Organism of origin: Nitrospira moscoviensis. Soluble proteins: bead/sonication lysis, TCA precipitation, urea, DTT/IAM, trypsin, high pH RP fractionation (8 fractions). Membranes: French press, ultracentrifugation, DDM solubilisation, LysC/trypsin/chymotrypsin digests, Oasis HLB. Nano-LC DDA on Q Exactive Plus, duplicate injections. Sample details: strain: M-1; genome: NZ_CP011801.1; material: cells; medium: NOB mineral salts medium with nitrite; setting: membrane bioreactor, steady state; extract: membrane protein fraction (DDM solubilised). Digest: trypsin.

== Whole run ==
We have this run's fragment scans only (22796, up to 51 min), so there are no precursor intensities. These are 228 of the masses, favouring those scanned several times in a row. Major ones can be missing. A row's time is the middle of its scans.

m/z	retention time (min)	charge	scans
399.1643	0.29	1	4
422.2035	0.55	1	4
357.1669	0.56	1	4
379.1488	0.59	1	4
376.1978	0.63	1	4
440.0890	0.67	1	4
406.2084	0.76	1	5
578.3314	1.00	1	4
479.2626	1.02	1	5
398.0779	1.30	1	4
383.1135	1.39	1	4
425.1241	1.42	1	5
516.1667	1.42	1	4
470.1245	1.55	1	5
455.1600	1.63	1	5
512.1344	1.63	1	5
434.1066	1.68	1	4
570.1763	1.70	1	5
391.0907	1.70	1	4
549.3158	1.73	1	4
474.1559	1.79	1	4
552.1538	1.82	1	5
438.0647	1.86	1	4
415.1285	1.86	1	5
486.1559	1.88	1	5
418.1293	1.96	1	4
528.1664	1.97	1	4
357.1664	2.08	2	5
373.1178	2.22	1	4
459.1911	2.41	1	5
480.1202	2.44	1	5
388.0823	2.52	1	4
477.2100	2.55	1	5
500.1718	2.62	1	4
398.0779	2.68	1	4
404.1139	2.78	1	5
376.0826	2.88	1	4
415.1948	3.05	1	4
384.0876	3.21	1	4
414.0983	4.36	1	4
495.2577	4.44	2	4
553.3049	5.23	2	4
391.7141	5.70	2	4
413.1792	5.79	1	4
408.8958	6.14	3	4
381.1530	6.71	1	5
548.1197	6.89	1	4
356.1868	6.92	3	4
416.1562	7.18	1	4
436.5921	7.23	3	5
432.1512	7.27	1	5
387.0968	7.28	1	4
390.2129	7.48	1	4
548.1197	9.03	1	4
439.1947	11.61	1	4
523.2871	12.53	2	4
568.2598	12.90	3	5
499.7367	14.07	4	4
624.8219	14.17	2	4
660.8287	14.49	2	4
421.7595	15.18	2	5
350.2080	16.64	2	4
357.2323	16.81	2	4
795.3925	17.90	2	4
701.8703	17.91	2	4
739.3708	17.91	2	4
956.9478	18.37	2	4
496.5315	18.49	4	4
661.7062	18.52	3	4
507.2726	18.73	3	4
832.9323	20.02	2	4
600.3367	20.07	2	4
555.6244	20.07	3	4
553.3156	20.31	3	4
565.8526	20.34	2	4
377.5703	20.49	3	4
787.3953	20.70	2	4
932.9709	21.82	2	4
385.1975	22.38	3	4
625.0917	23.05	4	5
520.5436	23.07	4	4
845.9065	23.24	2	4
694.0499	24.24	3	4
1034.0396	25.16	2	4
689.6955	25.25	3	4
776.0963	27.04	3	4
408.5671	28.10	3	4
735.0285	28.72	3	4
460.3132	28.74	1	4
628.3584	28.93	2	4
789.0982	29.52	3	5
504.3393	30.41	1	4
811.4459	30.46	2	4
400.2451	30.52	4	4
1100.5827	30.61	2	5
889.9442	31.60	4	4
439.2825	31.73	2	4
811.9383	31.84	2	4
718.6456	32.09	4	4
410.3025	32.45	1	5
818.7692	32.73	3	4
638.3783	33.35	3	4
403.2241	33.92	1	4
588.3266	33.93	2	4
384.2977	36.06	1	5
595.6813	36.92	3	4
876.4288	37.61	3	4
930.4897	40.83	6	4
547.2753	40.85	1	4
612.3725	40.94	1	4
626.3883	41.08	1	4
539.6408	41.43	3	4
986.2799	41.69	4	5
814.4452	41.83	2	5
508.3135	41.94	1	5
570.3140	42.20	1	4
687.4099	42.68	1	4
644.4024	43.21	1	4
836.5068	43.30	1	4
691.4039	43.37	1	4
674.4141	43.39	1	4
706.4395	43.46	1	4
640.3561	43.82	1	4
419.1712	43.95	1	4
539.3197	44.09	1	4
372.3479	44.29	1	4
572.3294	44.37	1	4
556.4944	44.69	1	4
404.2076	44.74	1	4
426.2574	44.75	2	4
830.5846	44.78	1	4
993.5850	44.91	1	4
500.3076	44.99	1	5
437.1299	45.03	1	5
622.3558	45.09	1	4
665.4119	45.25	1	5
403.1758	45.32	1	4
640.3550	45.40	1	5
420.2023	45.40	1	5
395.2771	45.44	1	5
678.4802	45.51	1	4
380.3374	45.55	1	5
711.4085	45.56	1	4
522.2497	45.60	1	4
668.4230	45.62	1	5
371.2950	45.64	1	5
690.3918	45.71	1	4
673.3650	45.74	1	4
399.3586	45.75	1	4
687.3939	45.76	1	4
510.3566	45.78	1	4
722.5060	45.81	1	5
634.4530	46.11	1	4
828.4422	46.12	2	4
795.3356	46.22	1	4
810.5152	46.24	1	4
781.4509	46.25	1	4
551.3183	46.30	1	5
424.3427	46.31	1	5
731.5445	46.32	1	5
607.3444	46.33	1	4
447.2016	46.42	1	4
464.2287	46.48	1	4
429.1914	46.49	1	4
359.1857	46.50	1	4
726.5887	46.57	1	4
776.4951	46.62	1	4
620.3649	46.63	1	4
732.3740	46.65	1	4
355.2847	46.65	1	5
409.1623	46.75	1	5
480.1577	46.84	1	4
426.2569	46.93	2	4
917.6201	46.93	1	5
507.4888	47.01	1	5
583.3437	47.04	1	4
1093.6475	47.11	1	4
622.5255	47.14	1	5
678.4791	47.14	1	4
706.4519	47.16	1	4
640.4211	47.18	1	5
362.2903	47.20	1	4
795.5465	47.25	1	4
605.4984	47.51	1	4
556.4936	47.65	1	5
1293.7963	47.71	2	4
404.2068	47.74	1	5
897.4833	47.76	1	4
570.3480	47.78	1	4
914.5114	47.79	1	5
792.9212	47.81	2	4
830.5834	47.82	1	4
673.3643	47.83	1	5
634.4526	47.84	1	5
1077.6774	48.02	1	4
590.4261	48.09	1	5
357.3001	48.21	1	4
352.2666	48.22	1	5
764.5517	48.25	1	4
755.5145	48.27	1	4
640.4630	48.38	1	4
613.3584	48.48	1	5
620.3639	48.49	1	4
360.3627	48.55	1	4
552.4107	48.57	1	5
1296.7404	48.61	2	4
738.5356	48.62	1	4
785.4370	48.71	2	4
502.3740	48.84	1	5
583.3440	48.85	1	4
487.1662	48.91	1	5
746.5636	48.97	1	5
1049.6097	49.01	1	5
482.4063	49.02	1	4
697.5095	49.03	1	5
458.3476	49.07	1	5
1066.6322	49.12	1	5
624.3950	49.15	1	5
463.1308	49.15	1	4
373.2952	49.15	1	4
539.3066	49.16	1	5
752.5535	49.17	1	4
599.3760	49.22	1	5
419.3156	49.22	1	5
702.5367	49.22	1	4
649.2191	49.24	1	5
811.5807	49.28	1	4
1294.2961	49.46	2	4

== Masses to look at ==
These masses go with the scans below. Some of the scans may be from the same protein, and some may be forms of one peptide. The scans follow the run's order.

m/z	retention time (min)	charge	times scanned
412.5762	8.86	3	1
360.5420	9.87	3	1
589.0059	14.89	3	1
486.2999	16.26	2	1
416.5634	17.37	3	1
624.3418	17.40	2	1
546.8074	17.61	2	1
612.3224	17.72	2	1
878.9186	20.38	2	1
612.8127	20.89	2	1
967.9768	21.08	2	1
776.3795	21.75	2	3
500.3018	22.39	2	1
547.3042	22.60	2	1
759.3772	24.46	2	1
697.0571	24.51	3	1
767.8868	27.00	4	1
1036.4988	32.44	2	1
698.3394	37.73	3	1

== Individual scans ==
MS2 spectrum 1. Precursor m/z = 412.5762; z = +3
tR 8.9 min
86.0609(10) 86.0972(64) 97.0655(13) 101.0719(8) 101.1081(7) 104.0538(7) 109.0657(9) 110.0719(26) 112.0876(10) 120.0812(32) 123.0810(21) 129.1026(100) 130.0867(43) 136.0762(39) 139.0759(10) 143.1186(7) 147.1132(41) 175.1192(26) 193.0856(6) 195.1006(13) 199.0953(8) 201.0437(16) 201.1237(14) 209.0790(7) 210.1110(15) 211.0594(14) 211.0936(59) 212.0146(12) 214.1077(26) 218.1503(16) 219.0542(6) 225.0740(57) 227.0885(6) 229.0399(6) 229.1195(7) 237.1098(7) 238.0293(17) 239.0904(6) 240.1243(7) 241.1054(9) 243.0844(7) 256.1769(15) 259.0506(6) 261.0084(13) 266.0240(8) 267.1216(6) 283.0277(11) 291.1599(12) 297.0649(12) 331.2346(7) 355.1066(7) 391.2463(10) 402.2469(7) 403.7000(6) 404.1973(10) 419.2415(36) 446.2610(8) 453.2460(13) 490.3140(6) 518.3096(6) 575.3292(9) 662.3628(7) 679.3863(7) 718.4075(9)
Ion assignments: 147.1132: y1; 218.1503: y2; 331.2346: y3; 446.2610: y4; 718.4075: y7; 256.1769: b2; 419.2415: b3; 518.3096: b4; 575.3292: b5; 662.3628: b6; 453.2460: b8++; 129.1026: y1-H2O; 130.0867: y1-NH3; 201.1237: y2-NH3; 391.2463: a3; 490.3140: a4; 86.0972: L/I immonium; 101.1081: K immonium; 112.0876: R-NH3 immonium; 136.0762: Y immonium
Candidate: RVYVGSKDIAK
Confidence in the match: 99%
Other possibilities: n/a

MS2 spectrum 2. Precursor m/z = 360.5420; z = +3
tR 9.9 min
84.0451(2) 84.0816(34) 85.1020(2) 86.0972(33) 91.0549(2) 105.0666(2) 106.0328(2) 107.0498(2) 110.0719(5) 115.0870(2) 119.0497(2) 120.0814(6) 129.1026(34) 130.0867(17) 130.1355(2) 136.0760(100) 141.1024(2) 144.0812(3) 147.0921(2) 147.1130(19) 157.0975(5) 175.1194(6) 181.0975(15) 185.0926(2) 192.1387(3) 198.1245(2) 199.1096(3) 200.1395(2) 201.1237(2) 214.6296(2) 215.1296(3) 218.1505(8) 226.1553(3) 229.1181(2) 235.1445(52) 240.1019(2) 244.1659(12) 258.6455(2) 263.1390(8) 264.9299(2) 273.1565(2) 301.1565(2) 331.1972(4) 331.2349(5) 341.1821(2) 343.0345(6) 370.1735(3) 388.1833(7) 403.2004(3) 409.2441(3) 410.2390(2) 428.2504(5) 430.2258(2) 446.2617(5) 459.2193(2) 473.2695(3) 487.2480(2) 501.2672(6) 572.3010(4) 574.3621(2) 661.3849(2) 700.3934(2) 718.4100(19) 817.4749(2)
Compared with scan 1, this peptide measures about 156.10 Da lighter. Recurring here: that scan's y1, y2, y3, y4 and y7. Shifted by that mass: that scan's b3 to 263.1390 (b2 here).
Ion assignments: 147.1130: y1; 218.1505: y2; 331.2349: y3; 446.2617: y4; 574.3621: y5; 661.3849: y6; 331.1972: y6++; 718.4100: y7; 817.4749: y8; 409.2441: y8++; 263.1390: b2; 129.1026: y1-H2O; 130.0867: y1-NH3; 200.1395: y2-H2O; 201.1237: y2-NH3; 428.2504: y4-H2O; 214.6296: y4-H2O++; 700.3934: y7-H2O; 235.1445: a2; 157.0975: internal VG; 229.1181: internal DI; 273.1565: internal GSK; 388.1833: internal GSKD; 84.0816: K-NH3 immonium; 86.0972: L/I immonium; 136.0760: Y immonium
Candidate: VYVGSKDIAK
Confidence in the match: 99%
Other possibilities: n/a

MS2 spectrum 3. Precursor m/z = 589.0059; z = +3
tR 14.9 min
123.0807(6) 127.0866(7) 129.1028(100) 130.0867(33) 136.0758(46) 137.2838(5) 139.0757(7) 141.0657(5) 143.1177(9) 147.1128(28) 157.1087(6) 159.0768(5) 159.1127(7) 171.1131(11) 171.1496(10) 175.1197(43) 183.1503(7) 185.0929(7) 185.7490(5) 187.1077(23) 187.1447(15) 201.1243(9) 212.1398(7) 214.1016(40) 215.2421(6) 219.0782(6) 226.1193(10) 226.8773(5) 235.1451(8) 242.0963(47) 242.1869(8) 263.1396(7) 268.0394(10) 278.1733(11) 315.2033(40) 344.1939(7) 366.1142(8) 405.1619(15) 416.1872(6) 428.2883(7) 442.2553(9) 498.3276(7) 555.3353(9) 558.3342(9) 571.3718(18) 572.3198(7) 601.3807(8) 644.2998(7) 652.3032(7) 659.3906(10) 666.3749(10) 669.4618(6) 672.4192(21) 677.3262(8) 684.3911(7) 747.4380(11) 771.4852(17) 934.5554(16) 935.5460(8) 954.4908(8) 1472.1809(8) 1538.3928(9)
Ion assignments: none made
Candidate: no peptide assigned

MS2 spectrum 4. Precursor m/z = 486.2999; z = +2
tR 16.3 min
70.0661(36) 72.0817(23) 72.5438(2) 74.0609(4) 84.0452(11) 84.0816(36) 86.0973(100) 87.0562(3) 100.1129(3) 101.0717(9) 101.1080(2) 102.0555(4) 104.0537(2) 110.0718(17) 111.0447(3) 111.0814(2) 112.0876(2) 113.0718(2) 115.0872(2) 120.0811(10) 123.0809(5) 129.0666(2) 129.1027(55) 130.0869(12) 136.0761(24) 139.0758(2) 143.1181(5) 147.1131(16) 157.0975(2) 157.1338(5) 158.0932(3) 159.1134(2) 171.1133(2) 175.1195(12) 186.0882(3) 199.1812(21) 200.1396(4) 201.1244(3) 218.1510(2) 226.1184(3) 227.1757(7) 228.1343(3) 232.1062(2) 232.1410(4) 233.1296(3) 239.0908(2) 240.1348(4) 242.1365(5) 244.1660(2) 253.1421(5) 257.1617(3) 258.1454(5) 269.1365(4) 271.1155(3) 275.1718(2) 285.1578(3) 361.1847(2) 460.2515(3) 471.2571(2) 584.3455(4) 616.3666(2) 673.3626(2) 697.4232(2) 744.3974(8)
Ion assignments: 147.1131: y1; 275.1718: y2; 616.3666: y5; 228.1343: b3; 471.2571: b5; 584.3455: b6; 697.4232: b7; 129.1027: y1-H2O; 130.0869: y1-NH3; 257.1617: y2-H2O; 258.1454: y2-NH3; 87.0562: a2; 200.1396: a3; 84.0452: Q-NH3 immonium; 84.0816: K-NH3 immonium; 86.0973: L/I immonium; 101.0717: Q immonium; 101.1080: K immonium
Candidate: GGIKDLLQK
Confidence in the match: 99%
Other possibilities: n/a

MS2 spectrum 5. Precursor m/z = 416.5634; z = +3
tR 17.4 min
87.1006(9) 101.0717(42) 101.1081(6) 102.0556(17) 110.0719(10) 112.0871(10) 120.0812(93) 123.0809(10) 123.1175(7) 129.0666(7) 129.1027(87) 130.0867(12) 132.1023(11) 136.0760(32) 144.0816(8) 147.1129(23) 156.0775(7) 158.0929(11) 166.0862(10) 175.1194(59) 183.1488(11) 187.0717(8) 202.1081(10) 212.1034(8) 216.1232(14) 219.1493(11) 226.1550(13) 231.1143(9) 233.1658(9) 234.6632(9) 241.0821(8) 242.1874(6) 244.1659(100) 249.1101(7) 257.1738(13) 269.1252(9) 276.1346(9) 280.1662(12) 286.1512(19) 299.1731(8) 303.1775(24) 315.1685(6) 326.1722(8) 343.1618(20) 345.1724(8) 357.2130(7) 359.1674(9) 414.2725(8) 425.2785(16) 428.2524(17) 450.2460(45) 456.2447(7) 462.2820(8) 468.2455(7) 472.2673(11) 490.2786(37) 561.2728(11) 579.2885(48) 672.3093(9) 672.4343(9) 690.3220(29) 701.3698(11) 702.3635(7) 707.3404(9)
Ion assignments: 175.1194: y1; 303.1775: y2; 450.2460: y3; 579.2885: y4; 707.3404: y5; 242.1874: b2; 357.2130: b3; 428.2524: b4; 158.0929: y1-NH3; 286.1512: y2-NH3; 561.2728: y4-H2O; 690.3220: y5-NH3; 345.1724: y5-H2O++; 315.1685: internal KDA; 101.0717: Q immonium; 101.1081: K immonium; 102.0556: E immonium; 112.0871: R-NH3 immonium; 120.0812: F immonium
Candidate: LKDALQEFQR
Confidence in the match: 99%
Other possibilities: n/a

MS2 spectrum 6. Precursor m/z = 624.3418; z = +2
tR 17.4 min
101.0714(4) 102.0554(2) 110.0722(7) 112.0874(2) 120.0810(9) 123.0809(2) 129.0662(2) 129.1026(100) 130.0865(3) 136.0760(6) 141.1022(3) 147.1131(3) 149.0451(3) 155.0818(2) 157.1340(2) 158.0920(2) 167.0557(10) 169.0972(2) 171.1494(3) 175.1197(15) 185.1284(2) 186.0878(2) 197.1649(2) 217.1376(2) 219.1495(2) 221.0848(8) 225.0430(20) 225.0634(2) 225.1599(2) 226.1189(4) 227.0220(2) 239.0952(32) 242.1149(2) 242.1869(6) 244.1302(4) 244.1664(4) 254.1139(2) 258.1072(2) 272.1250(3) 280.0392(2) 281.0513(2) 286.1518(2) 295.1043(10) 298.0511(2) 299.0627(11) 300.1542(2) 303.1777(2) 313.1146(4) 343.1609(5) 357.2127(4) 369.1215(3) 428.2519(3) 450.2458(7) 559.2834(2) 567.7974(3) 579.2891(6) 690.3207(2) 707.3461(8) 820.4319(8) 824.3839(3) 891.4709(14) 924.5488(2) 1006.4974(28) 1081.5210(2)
Same neutral mass as scan 5, at another charge and at about the same time. Recurring here: that scan's b2, b3, b4, y1, y2, y3, y4 and y5.
Ion assignments: 175.1197: y1; 303.1777: y2; 450.2458: y3; 579.2891: y4; 707.3461: y5; 820.4319: y6; 891.4709: y7; 1006.4974: y8; 567.7974: y9++; 242.1869: b2; 357.2127: b3; 428.2519: b4; 158.0920: y1-NH3; 286.1518: y2-NH3; 690.3207: y5-NH3; 559.2834: y9-NH3++; 225.1599: b2-NH3; 300.1542: internal DAL; 101.0714: Q immonium; 102.0554: E immonium; 112.0874: R-NH3 immonium; 120.0810: F immonium
Candidate: LKDALQEFQR
Confidence in the match: 99%
Other possibilities: n/a

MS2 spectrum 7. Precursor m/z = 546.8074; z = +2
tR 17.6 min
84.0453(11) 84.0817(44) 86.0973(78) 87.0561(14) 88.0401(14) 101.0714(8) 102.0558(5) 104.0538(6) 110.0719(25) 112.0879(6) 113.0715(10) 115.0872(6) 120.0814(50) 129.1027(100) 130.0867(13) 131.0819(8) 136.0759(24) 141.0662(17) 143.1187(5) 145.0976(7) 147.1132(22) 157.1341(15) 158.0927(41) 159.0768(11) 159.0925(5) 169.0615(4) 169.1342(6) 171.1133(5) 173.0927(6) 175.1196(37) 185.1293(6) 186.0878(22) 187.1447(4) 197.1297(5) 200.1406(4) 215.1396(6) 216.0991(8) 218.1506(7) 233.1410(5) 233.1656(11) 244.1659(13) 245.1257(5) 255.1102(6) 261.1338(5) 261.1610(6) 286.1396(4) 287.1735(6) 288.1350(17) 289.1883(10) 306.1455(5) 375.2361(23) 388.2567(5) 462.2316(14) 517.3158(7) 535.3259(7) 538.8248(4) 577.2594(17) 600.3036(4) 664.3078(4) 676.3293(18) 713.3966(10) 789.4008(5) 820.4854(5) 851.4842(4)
Ion assignments: 147.1132: y1; 218.1506: y2; 289.1883: y3; 388.2567: y4; 535.3259: y5; 375.2361: y7++; 186.0878: b2; 129.1027: y1-H2O; 130.0867: y1-NH3; 200.1406: y2-H2O; 169.0615: b2-NH3; 255.1102: b3-H2O; 87.0561: a1; 158.0927: a2; 245.1257: a3; 84.0817: K-NH3 immonium; 86.0973: L/I immonium; 120.0814: F immonium
Candidate: NASATLFVAAK
Confidence in the match: 99%
Other possibilities: n/a

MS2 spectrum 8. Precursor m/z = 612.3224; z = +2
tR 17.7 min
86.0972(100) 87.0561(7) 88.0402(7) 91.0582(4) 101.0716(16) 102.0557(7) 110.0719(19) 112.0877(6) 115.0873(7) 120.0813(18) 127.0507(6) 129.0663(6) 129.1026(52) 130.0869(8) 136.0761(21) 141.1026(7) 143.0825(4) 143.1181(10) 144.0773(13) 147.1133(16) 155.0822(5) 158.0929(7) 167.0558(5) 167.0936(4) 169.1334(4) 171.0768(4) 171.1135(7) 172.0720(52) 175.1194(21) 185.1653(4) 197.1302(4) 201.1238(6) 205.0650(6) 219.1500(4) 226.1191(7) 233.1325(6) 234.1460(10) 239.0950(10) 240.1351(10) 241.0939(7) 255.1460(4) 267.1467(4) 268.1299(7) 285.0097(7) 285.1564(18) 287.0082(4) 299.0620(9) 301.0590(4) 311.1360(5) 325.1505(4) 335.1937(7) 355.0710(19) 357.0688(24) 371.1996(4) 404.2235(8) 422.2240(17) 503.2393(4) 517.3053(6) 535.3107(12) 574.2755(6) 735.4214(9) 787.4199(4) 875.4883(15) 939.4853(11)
Ion assignments: 147.1133: y1; 234.1460: y2; 335.1937: y3; 422.2240: y4; 535.3107: y5; 735.4214: y7; 939.4853: y9; 172.0720: b2; 285.1564: b3; 129.1026: y1-H2O; 130.0869: y1-NH3; 517.3053: y5-H2O; 875.4883: y9-CH4SO; 267.1467: b3-H2O; 268.1299: b3-NH3; 325.1505: b4-NH3; 87.0561: a1; 144.0773: a2; 143.1181: internal GI-CO; 171.1135: internal GI; 201.1238: internal SI; 205.0650: internal GM[Oxidation]; 86.0972: L/I immonium
Candidate: NGIGM[Oxidation]SILSTSK
Confidence in the match: 99%
Other possibilities: n/a

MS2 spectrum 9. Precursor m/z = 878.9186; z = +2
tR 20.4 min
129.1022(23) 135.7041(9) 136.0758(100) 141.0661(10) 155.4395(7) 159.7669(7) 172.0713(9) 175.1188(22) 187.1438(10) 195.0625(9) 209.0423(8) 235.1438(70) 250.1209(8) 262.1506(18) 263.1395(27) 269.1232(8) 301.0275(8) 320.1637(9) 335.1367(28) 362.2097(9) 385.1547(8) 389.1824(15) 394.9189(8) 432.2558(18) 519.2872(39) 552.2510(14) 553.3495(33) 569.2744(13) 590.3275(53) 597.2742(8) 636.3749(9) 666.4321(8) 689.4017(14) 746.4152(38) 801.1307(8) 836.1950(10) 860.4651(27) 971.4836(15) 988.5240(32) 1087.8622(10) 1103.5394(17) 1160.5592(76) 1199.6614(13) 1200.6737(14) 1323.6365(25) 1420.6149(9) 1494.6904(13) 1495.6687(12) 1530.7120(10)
Ion assignments: 175.1188: y1; 262.1506: y2; 432.2558: y4; 519.2872: y5; 590.3275: y6; 689.4017: y7; 746.4152: y8; 860.4651: y9; 988.5240: y10; 1103.5394: y11; 1160.5592: y12; 1323.6365: y13; 1494.6904: y15; 263.1395: b2; 320.1637: b3; 597.2742: b5; 1495.6687: b15; 971.4836: y10-NH3; 235.1438: a2; 569.2744: a5; 172.0713: internal GN; 335.1367: internal YGN; 136.0758: Y immonium
Candidate: VYGNYGDQNGVASGLSR
Confidence in the match: 99%
Other possibilities: n/a

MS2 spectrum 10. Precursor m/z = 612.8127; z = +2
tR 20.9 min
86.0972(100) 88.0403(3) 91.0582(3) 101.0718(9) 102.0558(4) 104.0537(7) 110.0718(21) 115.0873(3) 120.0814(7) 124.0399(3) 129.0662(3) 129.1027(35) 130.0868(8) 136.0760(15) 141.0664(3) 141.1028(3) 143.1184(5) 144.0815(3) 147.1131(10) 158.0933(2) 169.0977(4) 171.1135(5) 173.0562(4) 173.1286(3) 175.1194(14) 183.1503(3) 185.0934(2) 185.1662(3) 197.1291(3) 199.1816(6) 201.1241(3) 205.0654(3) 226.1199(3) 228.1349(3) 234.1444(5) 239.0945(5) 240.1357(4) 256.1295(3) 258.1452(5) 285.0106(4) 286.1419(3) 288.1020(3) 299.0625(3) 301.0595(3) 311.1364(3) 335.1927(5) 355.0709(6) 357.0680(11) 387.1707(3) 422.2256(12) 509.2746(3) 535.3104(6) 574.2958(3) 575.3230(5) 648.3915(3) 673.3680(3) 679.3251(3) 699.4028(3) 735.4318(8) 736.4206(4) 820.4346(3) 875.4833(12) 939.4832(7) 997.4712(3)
Compared with scan 8, the neutral mass is about 0.98 Da heavier. The peaks in common include scan 8's y1, y2, y3, y4, y5, y7 and y9. Shifted by that mass: that scan's b2 to 173.0562, b3 to 286.1419.
Ion assignments: 147.1131: y1; 234.1444: y2; 335.1927: y3; 422.2256: y4; 535.3104: y5; 648.3915: y6; 735.4318: y7; 939.4832: y9; 173.0562: b2; 286.1419: b3; 129.1027: y1-H2O; 130.0868: y1-NH3; 875.4833: y9-CH4SO; 88.0403: a1; 258.1452: a3; 143.1184: internal GI-CO; 171.1135: internal GI; 173.1286: internal SI-CO; 201.1241: internal SI; 205.0654: internal GM[Oxidation]; 228.1349: internal GIG; 86.0972: L/I immonium; 104.0537: M immonium
Candidate: N[Deamidated]GIGM[Oxidation]SILSTSK
Confidence in the match: 98%
Other possibilities: n/a

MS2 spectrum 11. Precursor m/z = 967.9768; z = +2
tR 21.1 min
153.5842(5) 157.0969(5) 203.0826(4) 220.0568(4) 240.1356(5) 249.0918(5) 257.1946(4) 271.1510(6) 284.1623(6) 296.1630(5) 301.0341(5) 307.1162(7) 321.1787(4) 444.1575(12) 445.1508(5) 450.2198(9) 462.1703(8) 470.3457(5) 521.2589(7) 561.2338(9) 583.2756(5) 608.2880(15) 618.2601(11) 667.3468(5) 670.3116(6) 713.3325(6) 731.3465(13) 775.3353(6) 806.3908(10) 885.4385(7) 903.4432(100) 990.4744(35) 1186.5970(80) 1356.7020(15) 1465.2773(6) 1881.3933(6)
Ion assignments: 321.1787: y3; 450.2198: y4; 521.2589: y5; 608.2880: y6; 806.3908: y8; 903.4432: y9; 990.4744: y10; 1186.5970: y12; 1356.7020: y14; 885.4385: y9-H2O; 462.1703: b5-H2O; 561.2338: b6-H2O; 618.2601: b7-H2O; 731.3465: b8-H2O; 157.0969: internal GV; 249.0918: internal M[Oxidation]T; 284.1623: internal PVS; 296.1630: internal PPT; 583.2756: internal PPTSAE
Candidate: SSM[Oxidation]TGVGLPVSPPTSAESSK
Confidence in the match: 90%
Other possibilities: n/a

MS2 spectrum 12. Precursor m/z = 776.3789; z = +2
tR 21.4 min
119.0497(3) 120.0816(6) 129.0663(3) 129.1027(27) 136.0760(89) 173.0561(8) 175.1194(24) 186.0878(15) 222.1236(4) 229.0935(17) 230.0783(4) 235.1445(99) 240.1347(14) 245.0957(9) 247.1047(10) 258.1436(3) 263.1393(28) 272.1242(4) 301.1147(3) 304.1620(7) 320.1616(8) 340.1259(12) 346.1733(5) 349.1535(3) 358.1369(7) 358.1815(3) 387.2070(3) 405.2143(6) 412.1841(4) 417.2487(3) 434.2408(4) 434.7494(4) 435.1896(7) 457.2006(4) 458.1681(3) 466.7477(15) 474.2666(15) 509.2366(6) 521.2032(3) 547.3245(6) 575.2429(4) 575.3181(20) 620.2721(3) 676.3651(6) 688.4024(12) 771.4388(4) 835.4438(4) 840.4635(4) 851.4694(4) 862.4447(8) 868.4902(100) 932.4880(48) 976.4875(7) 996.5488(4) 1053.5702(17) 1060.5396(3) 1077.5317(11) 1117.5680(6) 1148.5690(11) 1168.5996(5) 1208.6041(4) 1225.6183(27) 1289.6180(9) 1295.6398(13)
Ion assignments: 175.1194: y1; 304.1620: y2; 417.2487: y3; 474.2666: y4; 575.3181: y5; 688.4024: y6; 835.4438: y7; 932.4880: y8; 466.7477: y8++; 1060.5396: y9; 1117.5680: y10; 1289.6180: y12; 263.1393: b2; 320.1616: b3; 435.1896: b4; 620.2721: b6; 771.4388: y7-CH4SO; 868.4902: y8-CH4SO; 434.7494: y8-CH4SO++; 996.5488: y9-CH4SO; 1053.5702: y10-CH4SO; 1168.5996: y11-CH4SO; 1225.6183: y12-CH4SO; 235.1445: a2; 173.0561: internal GD; 186.0878: internal GQ; 230.0783: internal GDG; 245.0957: internal PM[Oxidation]; 272.1242: internal VGD; 301.1147: internal DGQ; 358.1369: internal GDGQ; 358.1815: internal PM[Oxidation]I; 136.0760: Y immonium
Candidate: YVGDGQPM[Oxidation]ITGLER
Confidence in the match: 99%
Other possibilities: n/a
Likely interfering peptide: EKFATNWELSTAR [z=2] - 258.1436: b2; 405.2143: b3; 547.3245: y5; 676.3651: y6; 862.4447: y7; 976.4875: y8; 1077.5317: y9; 1148.5690: y10; 1295.6398: y11

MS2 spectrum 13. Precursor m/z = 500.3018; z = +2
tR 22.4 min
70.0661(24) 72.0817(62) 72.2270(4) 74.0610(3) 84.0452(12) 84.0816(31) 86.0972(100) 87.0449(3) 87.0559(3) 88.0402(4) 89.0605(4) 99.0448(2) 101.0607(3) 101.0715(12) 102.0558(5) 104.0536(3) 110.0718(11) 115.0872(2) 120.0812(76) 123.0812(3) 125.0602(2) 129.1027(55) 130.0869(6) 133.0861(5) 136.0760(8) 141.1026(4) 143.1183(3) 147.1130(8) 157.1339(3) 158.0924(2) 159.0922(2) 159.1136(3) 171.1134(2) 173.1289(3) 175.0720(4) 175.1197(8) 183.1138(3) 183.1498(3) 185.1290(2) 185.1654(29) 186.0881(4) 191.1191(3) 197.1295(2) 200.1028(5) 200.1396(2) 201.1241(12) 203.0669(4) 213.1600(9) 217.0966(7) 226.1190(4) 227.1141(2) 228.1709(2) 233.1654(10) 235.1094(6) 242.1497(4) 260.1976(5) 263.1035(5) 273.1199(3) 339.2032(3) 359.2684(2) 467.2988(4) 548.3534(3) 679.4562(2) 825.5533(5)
Ion assignments: none made
Candidate: no reliable match

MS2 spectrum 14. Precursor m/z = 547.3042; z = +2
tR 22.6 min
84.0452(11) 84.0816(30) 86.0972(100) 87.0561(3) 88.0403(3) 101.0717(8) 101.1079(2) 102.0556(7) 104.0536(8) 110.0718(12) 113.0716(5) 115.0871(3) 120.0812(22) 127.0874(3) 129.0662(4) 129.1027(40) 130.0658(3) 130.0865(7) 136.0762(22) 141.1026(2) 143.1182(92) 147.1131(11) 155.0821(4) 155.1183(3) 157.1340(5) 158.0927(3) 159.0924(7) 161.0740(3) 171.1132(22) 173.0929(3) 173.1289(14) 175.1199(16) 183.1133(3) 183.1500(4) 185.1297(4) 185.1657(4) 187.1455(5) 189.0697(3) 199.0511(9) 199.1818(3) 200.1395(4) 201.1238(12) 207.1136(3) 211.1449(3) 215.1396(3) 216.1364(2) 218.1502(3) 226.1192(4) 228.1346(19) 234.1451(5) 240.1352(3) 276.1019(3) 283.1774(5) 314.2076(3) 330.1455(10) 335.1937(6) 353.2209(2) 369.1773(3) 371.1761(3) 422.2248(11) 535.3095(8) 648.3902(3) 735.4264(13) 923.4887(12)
Compared with scan 8, this peptide measures about 130.04 Da lighter. Shared peaks include that scan's y1, y2, y3, y4, y5 and y7.
Ion assignments: 147.1131: y1; 234.1451: y2; 335.1937: y3; 422.2248: y4; 535.3095: y5; 648.3902: y6; 735.4264: y7; 923.4887: y9; 171.1132: b2; 228.1346: b3; 129.1027: y1-H2O; 130.0865: y1-NH3; 216.1364: y2-H2O; 143.1182: a2; 200.1395: a3; 161.0740: internal GM-CO; 173.1289: internal SI-CO; 183.1133: internal SI-H2O; 189.0697: internal GM; 201.1238: internal SI; 276.1019: internal GMS; 314.2076: internal SIL; 84.0816: K-NH3 immonium; 86.0972: L/I immonium; 101.1079: K immonium; 104.0536: M immonium
Candidate: GIGMSILSTSK
Confidence in the match: 99%
Other possibilities: n/a

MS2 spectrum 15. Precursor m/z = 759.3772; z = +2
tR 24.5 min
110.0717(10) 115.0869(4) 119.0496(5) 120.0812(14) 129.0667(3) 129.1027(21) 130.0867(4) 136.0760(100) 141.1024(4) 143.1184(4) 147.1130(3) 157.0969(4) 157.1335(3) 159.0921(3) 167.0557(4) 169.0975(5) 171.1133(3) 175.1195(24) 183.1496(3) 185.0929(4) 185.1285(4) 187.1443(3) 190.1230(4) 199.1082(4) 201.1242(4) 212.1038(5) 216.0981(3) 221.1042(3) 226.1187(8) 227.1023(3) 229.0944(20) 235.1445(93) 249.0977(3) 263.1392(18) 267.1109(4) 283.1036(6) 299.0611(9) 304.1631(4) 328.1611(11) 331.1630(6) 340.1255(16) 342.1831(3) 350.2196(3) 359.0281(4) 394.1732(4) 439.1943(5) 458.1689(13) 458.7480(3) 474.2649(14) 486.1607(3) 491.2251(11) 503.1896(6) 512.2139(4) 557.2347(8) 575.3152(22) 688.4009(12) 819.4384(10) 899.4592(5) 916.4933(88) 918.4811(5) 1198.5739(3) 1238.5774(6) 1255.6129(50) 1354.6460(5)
Against scan 12, this peptide measures about 34.00 Da lighter. The peaks in common include that scan's b2, y1, y2, y4, y5 and y6. Moved by the same mass: scan 12's y12 to 1255.6129.
Ion assignments: 175.1195: y1; 304.1631: y2; 474.2649: y4; 575.3152: y5; 688.4009: y6; 819.4384: y7; 916.4933: y8; 458.7480: y8++; 1198.5739: y11; 1255.6129: y12; 263.1392: b2; 899.4592: y8-NH3; 1238.5774: y12-NH3; 235.1445: a2; 129.1027: internal VG-CO; 143.1184: internal GL-CO; 157.0969: internal VG; 171.1133: internal GL; 226.1187: internal QP; 283.1036: internal D[Dehydrated]GQ; 340.1255: internal GD[Dehydrated]GQ; 342.1831: internal PMI; 136.0760: Y immonium
Candidate: YVGD[Dehydrated]GQPMITGLER
Confidence in the match: 85%
Other possibilities: another sequence or form [15%]

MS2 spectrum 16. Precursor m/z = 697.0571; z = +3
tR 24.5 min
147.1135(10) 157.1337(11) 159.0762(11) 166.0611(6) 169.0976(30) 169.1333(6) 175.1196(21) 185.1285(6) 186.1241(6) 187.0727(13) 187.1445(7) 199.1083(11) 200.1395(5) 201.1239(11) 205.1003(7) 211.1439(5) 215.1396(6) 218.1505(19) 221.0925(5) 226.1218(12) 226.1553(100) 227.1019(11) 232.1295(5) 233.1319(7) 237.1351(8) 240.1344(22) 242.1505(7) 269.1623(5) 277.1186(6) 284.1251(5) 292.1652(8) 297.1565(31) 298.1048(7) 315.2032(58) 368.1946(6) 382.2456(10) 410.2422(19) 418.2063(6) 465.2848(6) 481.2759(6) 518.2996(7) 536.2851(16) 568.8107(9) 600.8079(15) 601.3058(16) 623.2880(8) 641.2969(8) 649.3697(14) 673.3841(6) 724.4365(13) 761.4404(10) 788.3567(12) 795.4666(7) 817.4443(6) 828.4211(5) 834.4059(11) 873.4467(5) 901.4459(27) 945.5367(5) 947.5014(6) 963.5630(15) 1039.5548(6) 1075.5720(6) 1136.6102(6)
Ion assignments: 218.1505: y2; 315.2032: y3; 724.4365: y8; 795.4666: y9; 963.5630: y11; 221.0925: b2; 641.2969: b5; 788.3567: b6; 901.4459: b7; 200.1395: y2-H2O; 201.1239: y2-NH3; 623.2880: b5-H2O; 873.4467: a7; 240.1344: internal PAA; 242.1505: internal GAI; 297.1565: internal APAG; 410.2422: internal PAGAI; 465.2848: internal PKPAA; 518.2996: internal KEFL
Candidate: YGYKEFLPKPAAPAGAIPKA
Confidence in the match: 90%
Other possibilities: n/a

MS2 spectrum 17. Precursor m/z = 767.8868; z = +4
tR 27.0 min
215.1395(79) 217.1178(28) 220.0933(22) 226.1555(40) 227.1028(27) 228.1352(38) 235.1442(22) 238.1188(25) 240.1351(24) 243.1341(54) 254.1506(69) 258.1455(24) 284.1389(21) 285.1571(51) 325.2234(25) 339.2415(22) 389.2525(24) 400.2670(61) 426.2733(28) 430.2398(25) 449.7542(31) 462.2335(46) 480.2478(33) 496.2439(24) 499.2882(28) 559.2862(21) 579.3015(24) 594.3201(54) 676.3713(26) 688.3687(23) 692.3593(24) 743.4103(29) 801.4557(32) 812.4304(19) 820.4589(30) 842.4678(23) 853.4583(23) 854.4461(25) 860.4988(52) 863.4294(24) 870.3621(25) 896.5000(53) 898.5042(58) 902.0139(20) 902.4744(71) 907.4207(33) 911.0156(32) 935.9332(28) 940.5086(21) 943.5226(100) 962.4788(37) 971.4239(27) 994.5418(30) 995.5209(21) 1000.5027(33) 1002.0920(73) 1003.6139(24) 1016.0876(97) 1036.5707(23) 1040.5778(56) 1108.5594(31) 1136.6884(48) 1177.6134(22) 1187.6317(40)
Ion assignments: 389.2525: y3; 688.3687: y6; 801.4557: y7; 943.5226: y9; 1040.5778: y10; 1177.6134: y11; 902.4744: y17++; 995.5209: y18++; 1108.5594: y20++; 243.1341: b2; 215.1395: a2; 240.1351: internal PAA; 254.1506: internal PGV
Candidate: LEEDPGVLPEWPPSHHAHPAAISPDTLR
Confidence in the match: 90%
Other possibilities: n/a

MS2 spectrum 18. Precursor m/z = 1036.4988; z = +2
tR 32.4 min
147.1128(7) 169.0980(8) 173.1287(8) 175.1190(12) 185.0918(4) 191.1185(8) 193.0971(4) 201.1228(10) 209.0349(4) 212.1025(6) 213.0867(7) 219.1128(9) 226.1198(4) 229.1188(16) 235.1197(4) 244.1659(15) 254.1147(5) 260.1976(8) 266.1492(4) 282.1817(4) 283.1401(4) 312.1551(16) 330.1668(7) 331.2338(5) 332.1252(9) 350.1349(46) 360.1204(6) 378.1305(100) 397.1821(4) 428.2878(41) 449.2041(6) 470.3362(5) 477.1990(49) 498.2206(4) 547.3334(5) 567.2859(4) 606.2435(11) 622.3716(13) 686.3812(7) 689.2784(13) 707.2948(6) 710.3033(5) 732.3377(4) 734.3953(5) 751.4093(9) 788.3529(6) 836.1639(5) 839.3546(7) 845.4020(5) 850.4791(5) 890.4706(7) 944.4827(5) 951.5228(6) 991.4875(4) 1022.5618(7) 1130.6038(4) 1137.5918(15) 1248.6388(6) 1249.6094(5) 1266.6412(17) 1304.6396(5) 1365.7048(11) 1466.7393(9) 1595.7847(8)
Ion assignments: 147.1128: y1; 260.1976: y2; 331.2338: y3; 428.2878: y4; 622.3716: y6; 751.4093: y7; 850.4791: y8; 951.5228: y9; 1022.5618: y10; 1137.5918: y11; 1266.6412: y12; 1365.7048: y13; 1466.7393: y14; 1595.7847: y15; 378.1305: b3; 477.1990: b4; 606.2435: b5; 707.2948: b6; 734.3953: y7-NH3; 1248.6388: y12-H2O; 1249.6094: y12-NH3; 360.1204: b3-H2O; 689.2784: b6-H2O; 788.3529: b7-H2O; 350.1349: a3; 449.2041: a4; 169.0980: internal PA; 173.1287: internal TV-CO; 201.1228: internal TV; 229.1188: internal VE; 235.1197: internal HP; 282.1817: internal PAL; 312.1551: internal VET-H2O; 330.1668: internal VET
Candidate: [Formyl]-EGYVETVEDATVEGHPALK
Confidence in the match: 90%
Other possibilities: n/a

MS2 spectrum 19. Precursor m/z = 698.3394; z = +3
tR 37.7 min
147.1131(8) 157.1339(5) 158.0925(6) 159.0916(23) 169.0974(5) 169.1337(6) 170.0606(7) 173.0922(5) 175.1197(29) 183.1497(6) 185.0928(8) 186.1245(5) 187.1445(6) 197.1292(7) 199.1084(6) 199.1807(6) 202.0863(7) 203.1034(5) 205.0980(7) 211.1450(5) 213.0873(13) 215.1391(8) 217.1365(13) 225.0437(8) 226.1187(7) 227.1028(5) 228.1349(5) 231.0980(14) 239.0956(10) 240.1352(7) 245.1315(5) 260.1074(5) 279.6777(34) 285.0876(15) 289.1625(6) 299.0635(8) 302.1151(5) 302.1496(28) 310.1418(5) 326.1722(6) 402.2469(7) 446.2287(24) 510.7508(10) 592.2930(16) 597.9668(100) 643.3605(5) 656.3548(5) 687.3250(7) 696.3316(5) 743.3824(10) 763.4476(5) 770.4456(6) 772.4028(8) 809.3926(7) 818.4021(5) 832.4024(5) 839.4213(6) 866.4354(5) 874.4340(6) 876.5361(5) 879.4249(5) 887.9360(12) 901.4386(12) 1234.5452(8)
Ion assignments: 175.1197: y1; 289.1625: y2; 402.2469: y3; 279.6777: y4++; 446.2287: y7++; 510.7508: y8++; 696.3316: y11++; 597.9668: y14+++; 302.1151: b2; 158.0925: y1-NH3; 656.3548: y5-NH3; 743.3824: y6-NH3; 687.3250: y11-H2O++; 887.9360: y14-NH3++; 643.3605: internal PFREL; 772.4028: internal PFRELE; 159.0916: W immonium
Candidate: WDPFRELEEMSDRLNR
Confidence in the match: 99%
Other possibilities: n/a

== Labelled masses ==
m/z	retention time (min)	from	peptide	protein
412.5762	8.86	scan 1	RVYVGSKDIAK	rpsH
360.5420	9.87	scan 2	VYVGSKDIAK	rpsH
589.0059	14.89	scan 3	not assigned	-
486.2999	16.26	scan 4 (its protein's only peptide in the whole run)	GGIKDLLQK	Putative Fimbriae Z protein (A0A0K2GHG9) (rests on one peptide)
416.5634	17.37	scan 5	LKDALQEFQR	Uncharacterized protein (A0A0K2GIS9)
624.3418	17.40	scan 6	LKDALQEFQR	Uncharacterized protein (A0A0K2GIS9)
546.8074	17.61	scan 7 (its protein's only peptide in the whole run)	NASATLFVAAK	sdhB (rests on one peptide)
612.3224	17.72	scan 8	NGIGM[Oxidation]SILSTSK	rpsH
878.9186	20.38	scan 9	VYGNYGDQNGVASGLSR	forB
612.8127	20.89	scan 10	N[Deamidated]GIGM[Oxidation]SILSTSK	rpsH
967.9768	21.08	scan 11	SSM[Oxidation]TGVGLPVSPPTSAESSK	Uncharacterized protein (A0A0K2GIS9)
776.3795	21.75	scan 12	YVGDGQPM[Oxidation]ITGLER	rpsH
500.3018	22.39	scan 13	not assigned	-
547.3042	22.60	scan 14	GIGMSILSTSK	rpsH
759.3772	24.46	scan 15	YVGD[Dehydrated]GQPMITGLER	rpsH
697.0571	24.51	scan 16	YGYKEFLPKPAAPAGAIPKA	forB
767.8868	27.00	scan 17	LEEDPGVLPEWPPSHHAHPAAISPDTLR	Lipoprotein (A0A0K2GAC5)
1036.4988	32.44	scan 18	[Formyl]-EGYVETVEDATVEGHPALK	rpsH
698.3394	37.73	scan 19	WDPFRELEEMSDRLNR	Heat shock protein, Hsp20 family (A0A0K2GC20)

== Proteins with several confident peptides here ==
- Scans 1, 2, 8, 10, 12, 14, 15 and 18: 6 peptides of Small ribosomal subunit protein uS8 (rpsH, A0A0K2G9M0). These scans cover residues 42-60, 65-78, 85-95 and 98-109 of its 131 residues.
- Scans 5, 6 and 11: 2 peptides of Uncharacterized protein (NITMOv2_4135, A0A0K2GIS9). These scans cover residues 130-149 and 152-161 of its 166 residues.
- Scans 9 and 16: 2 peptides of 2-oxoacid:ferredoxin oxidoreductase, beta subunit (forB, A0A0K2G8D4). These scans cover residues 94-110 and 280-299 of its 299 residues.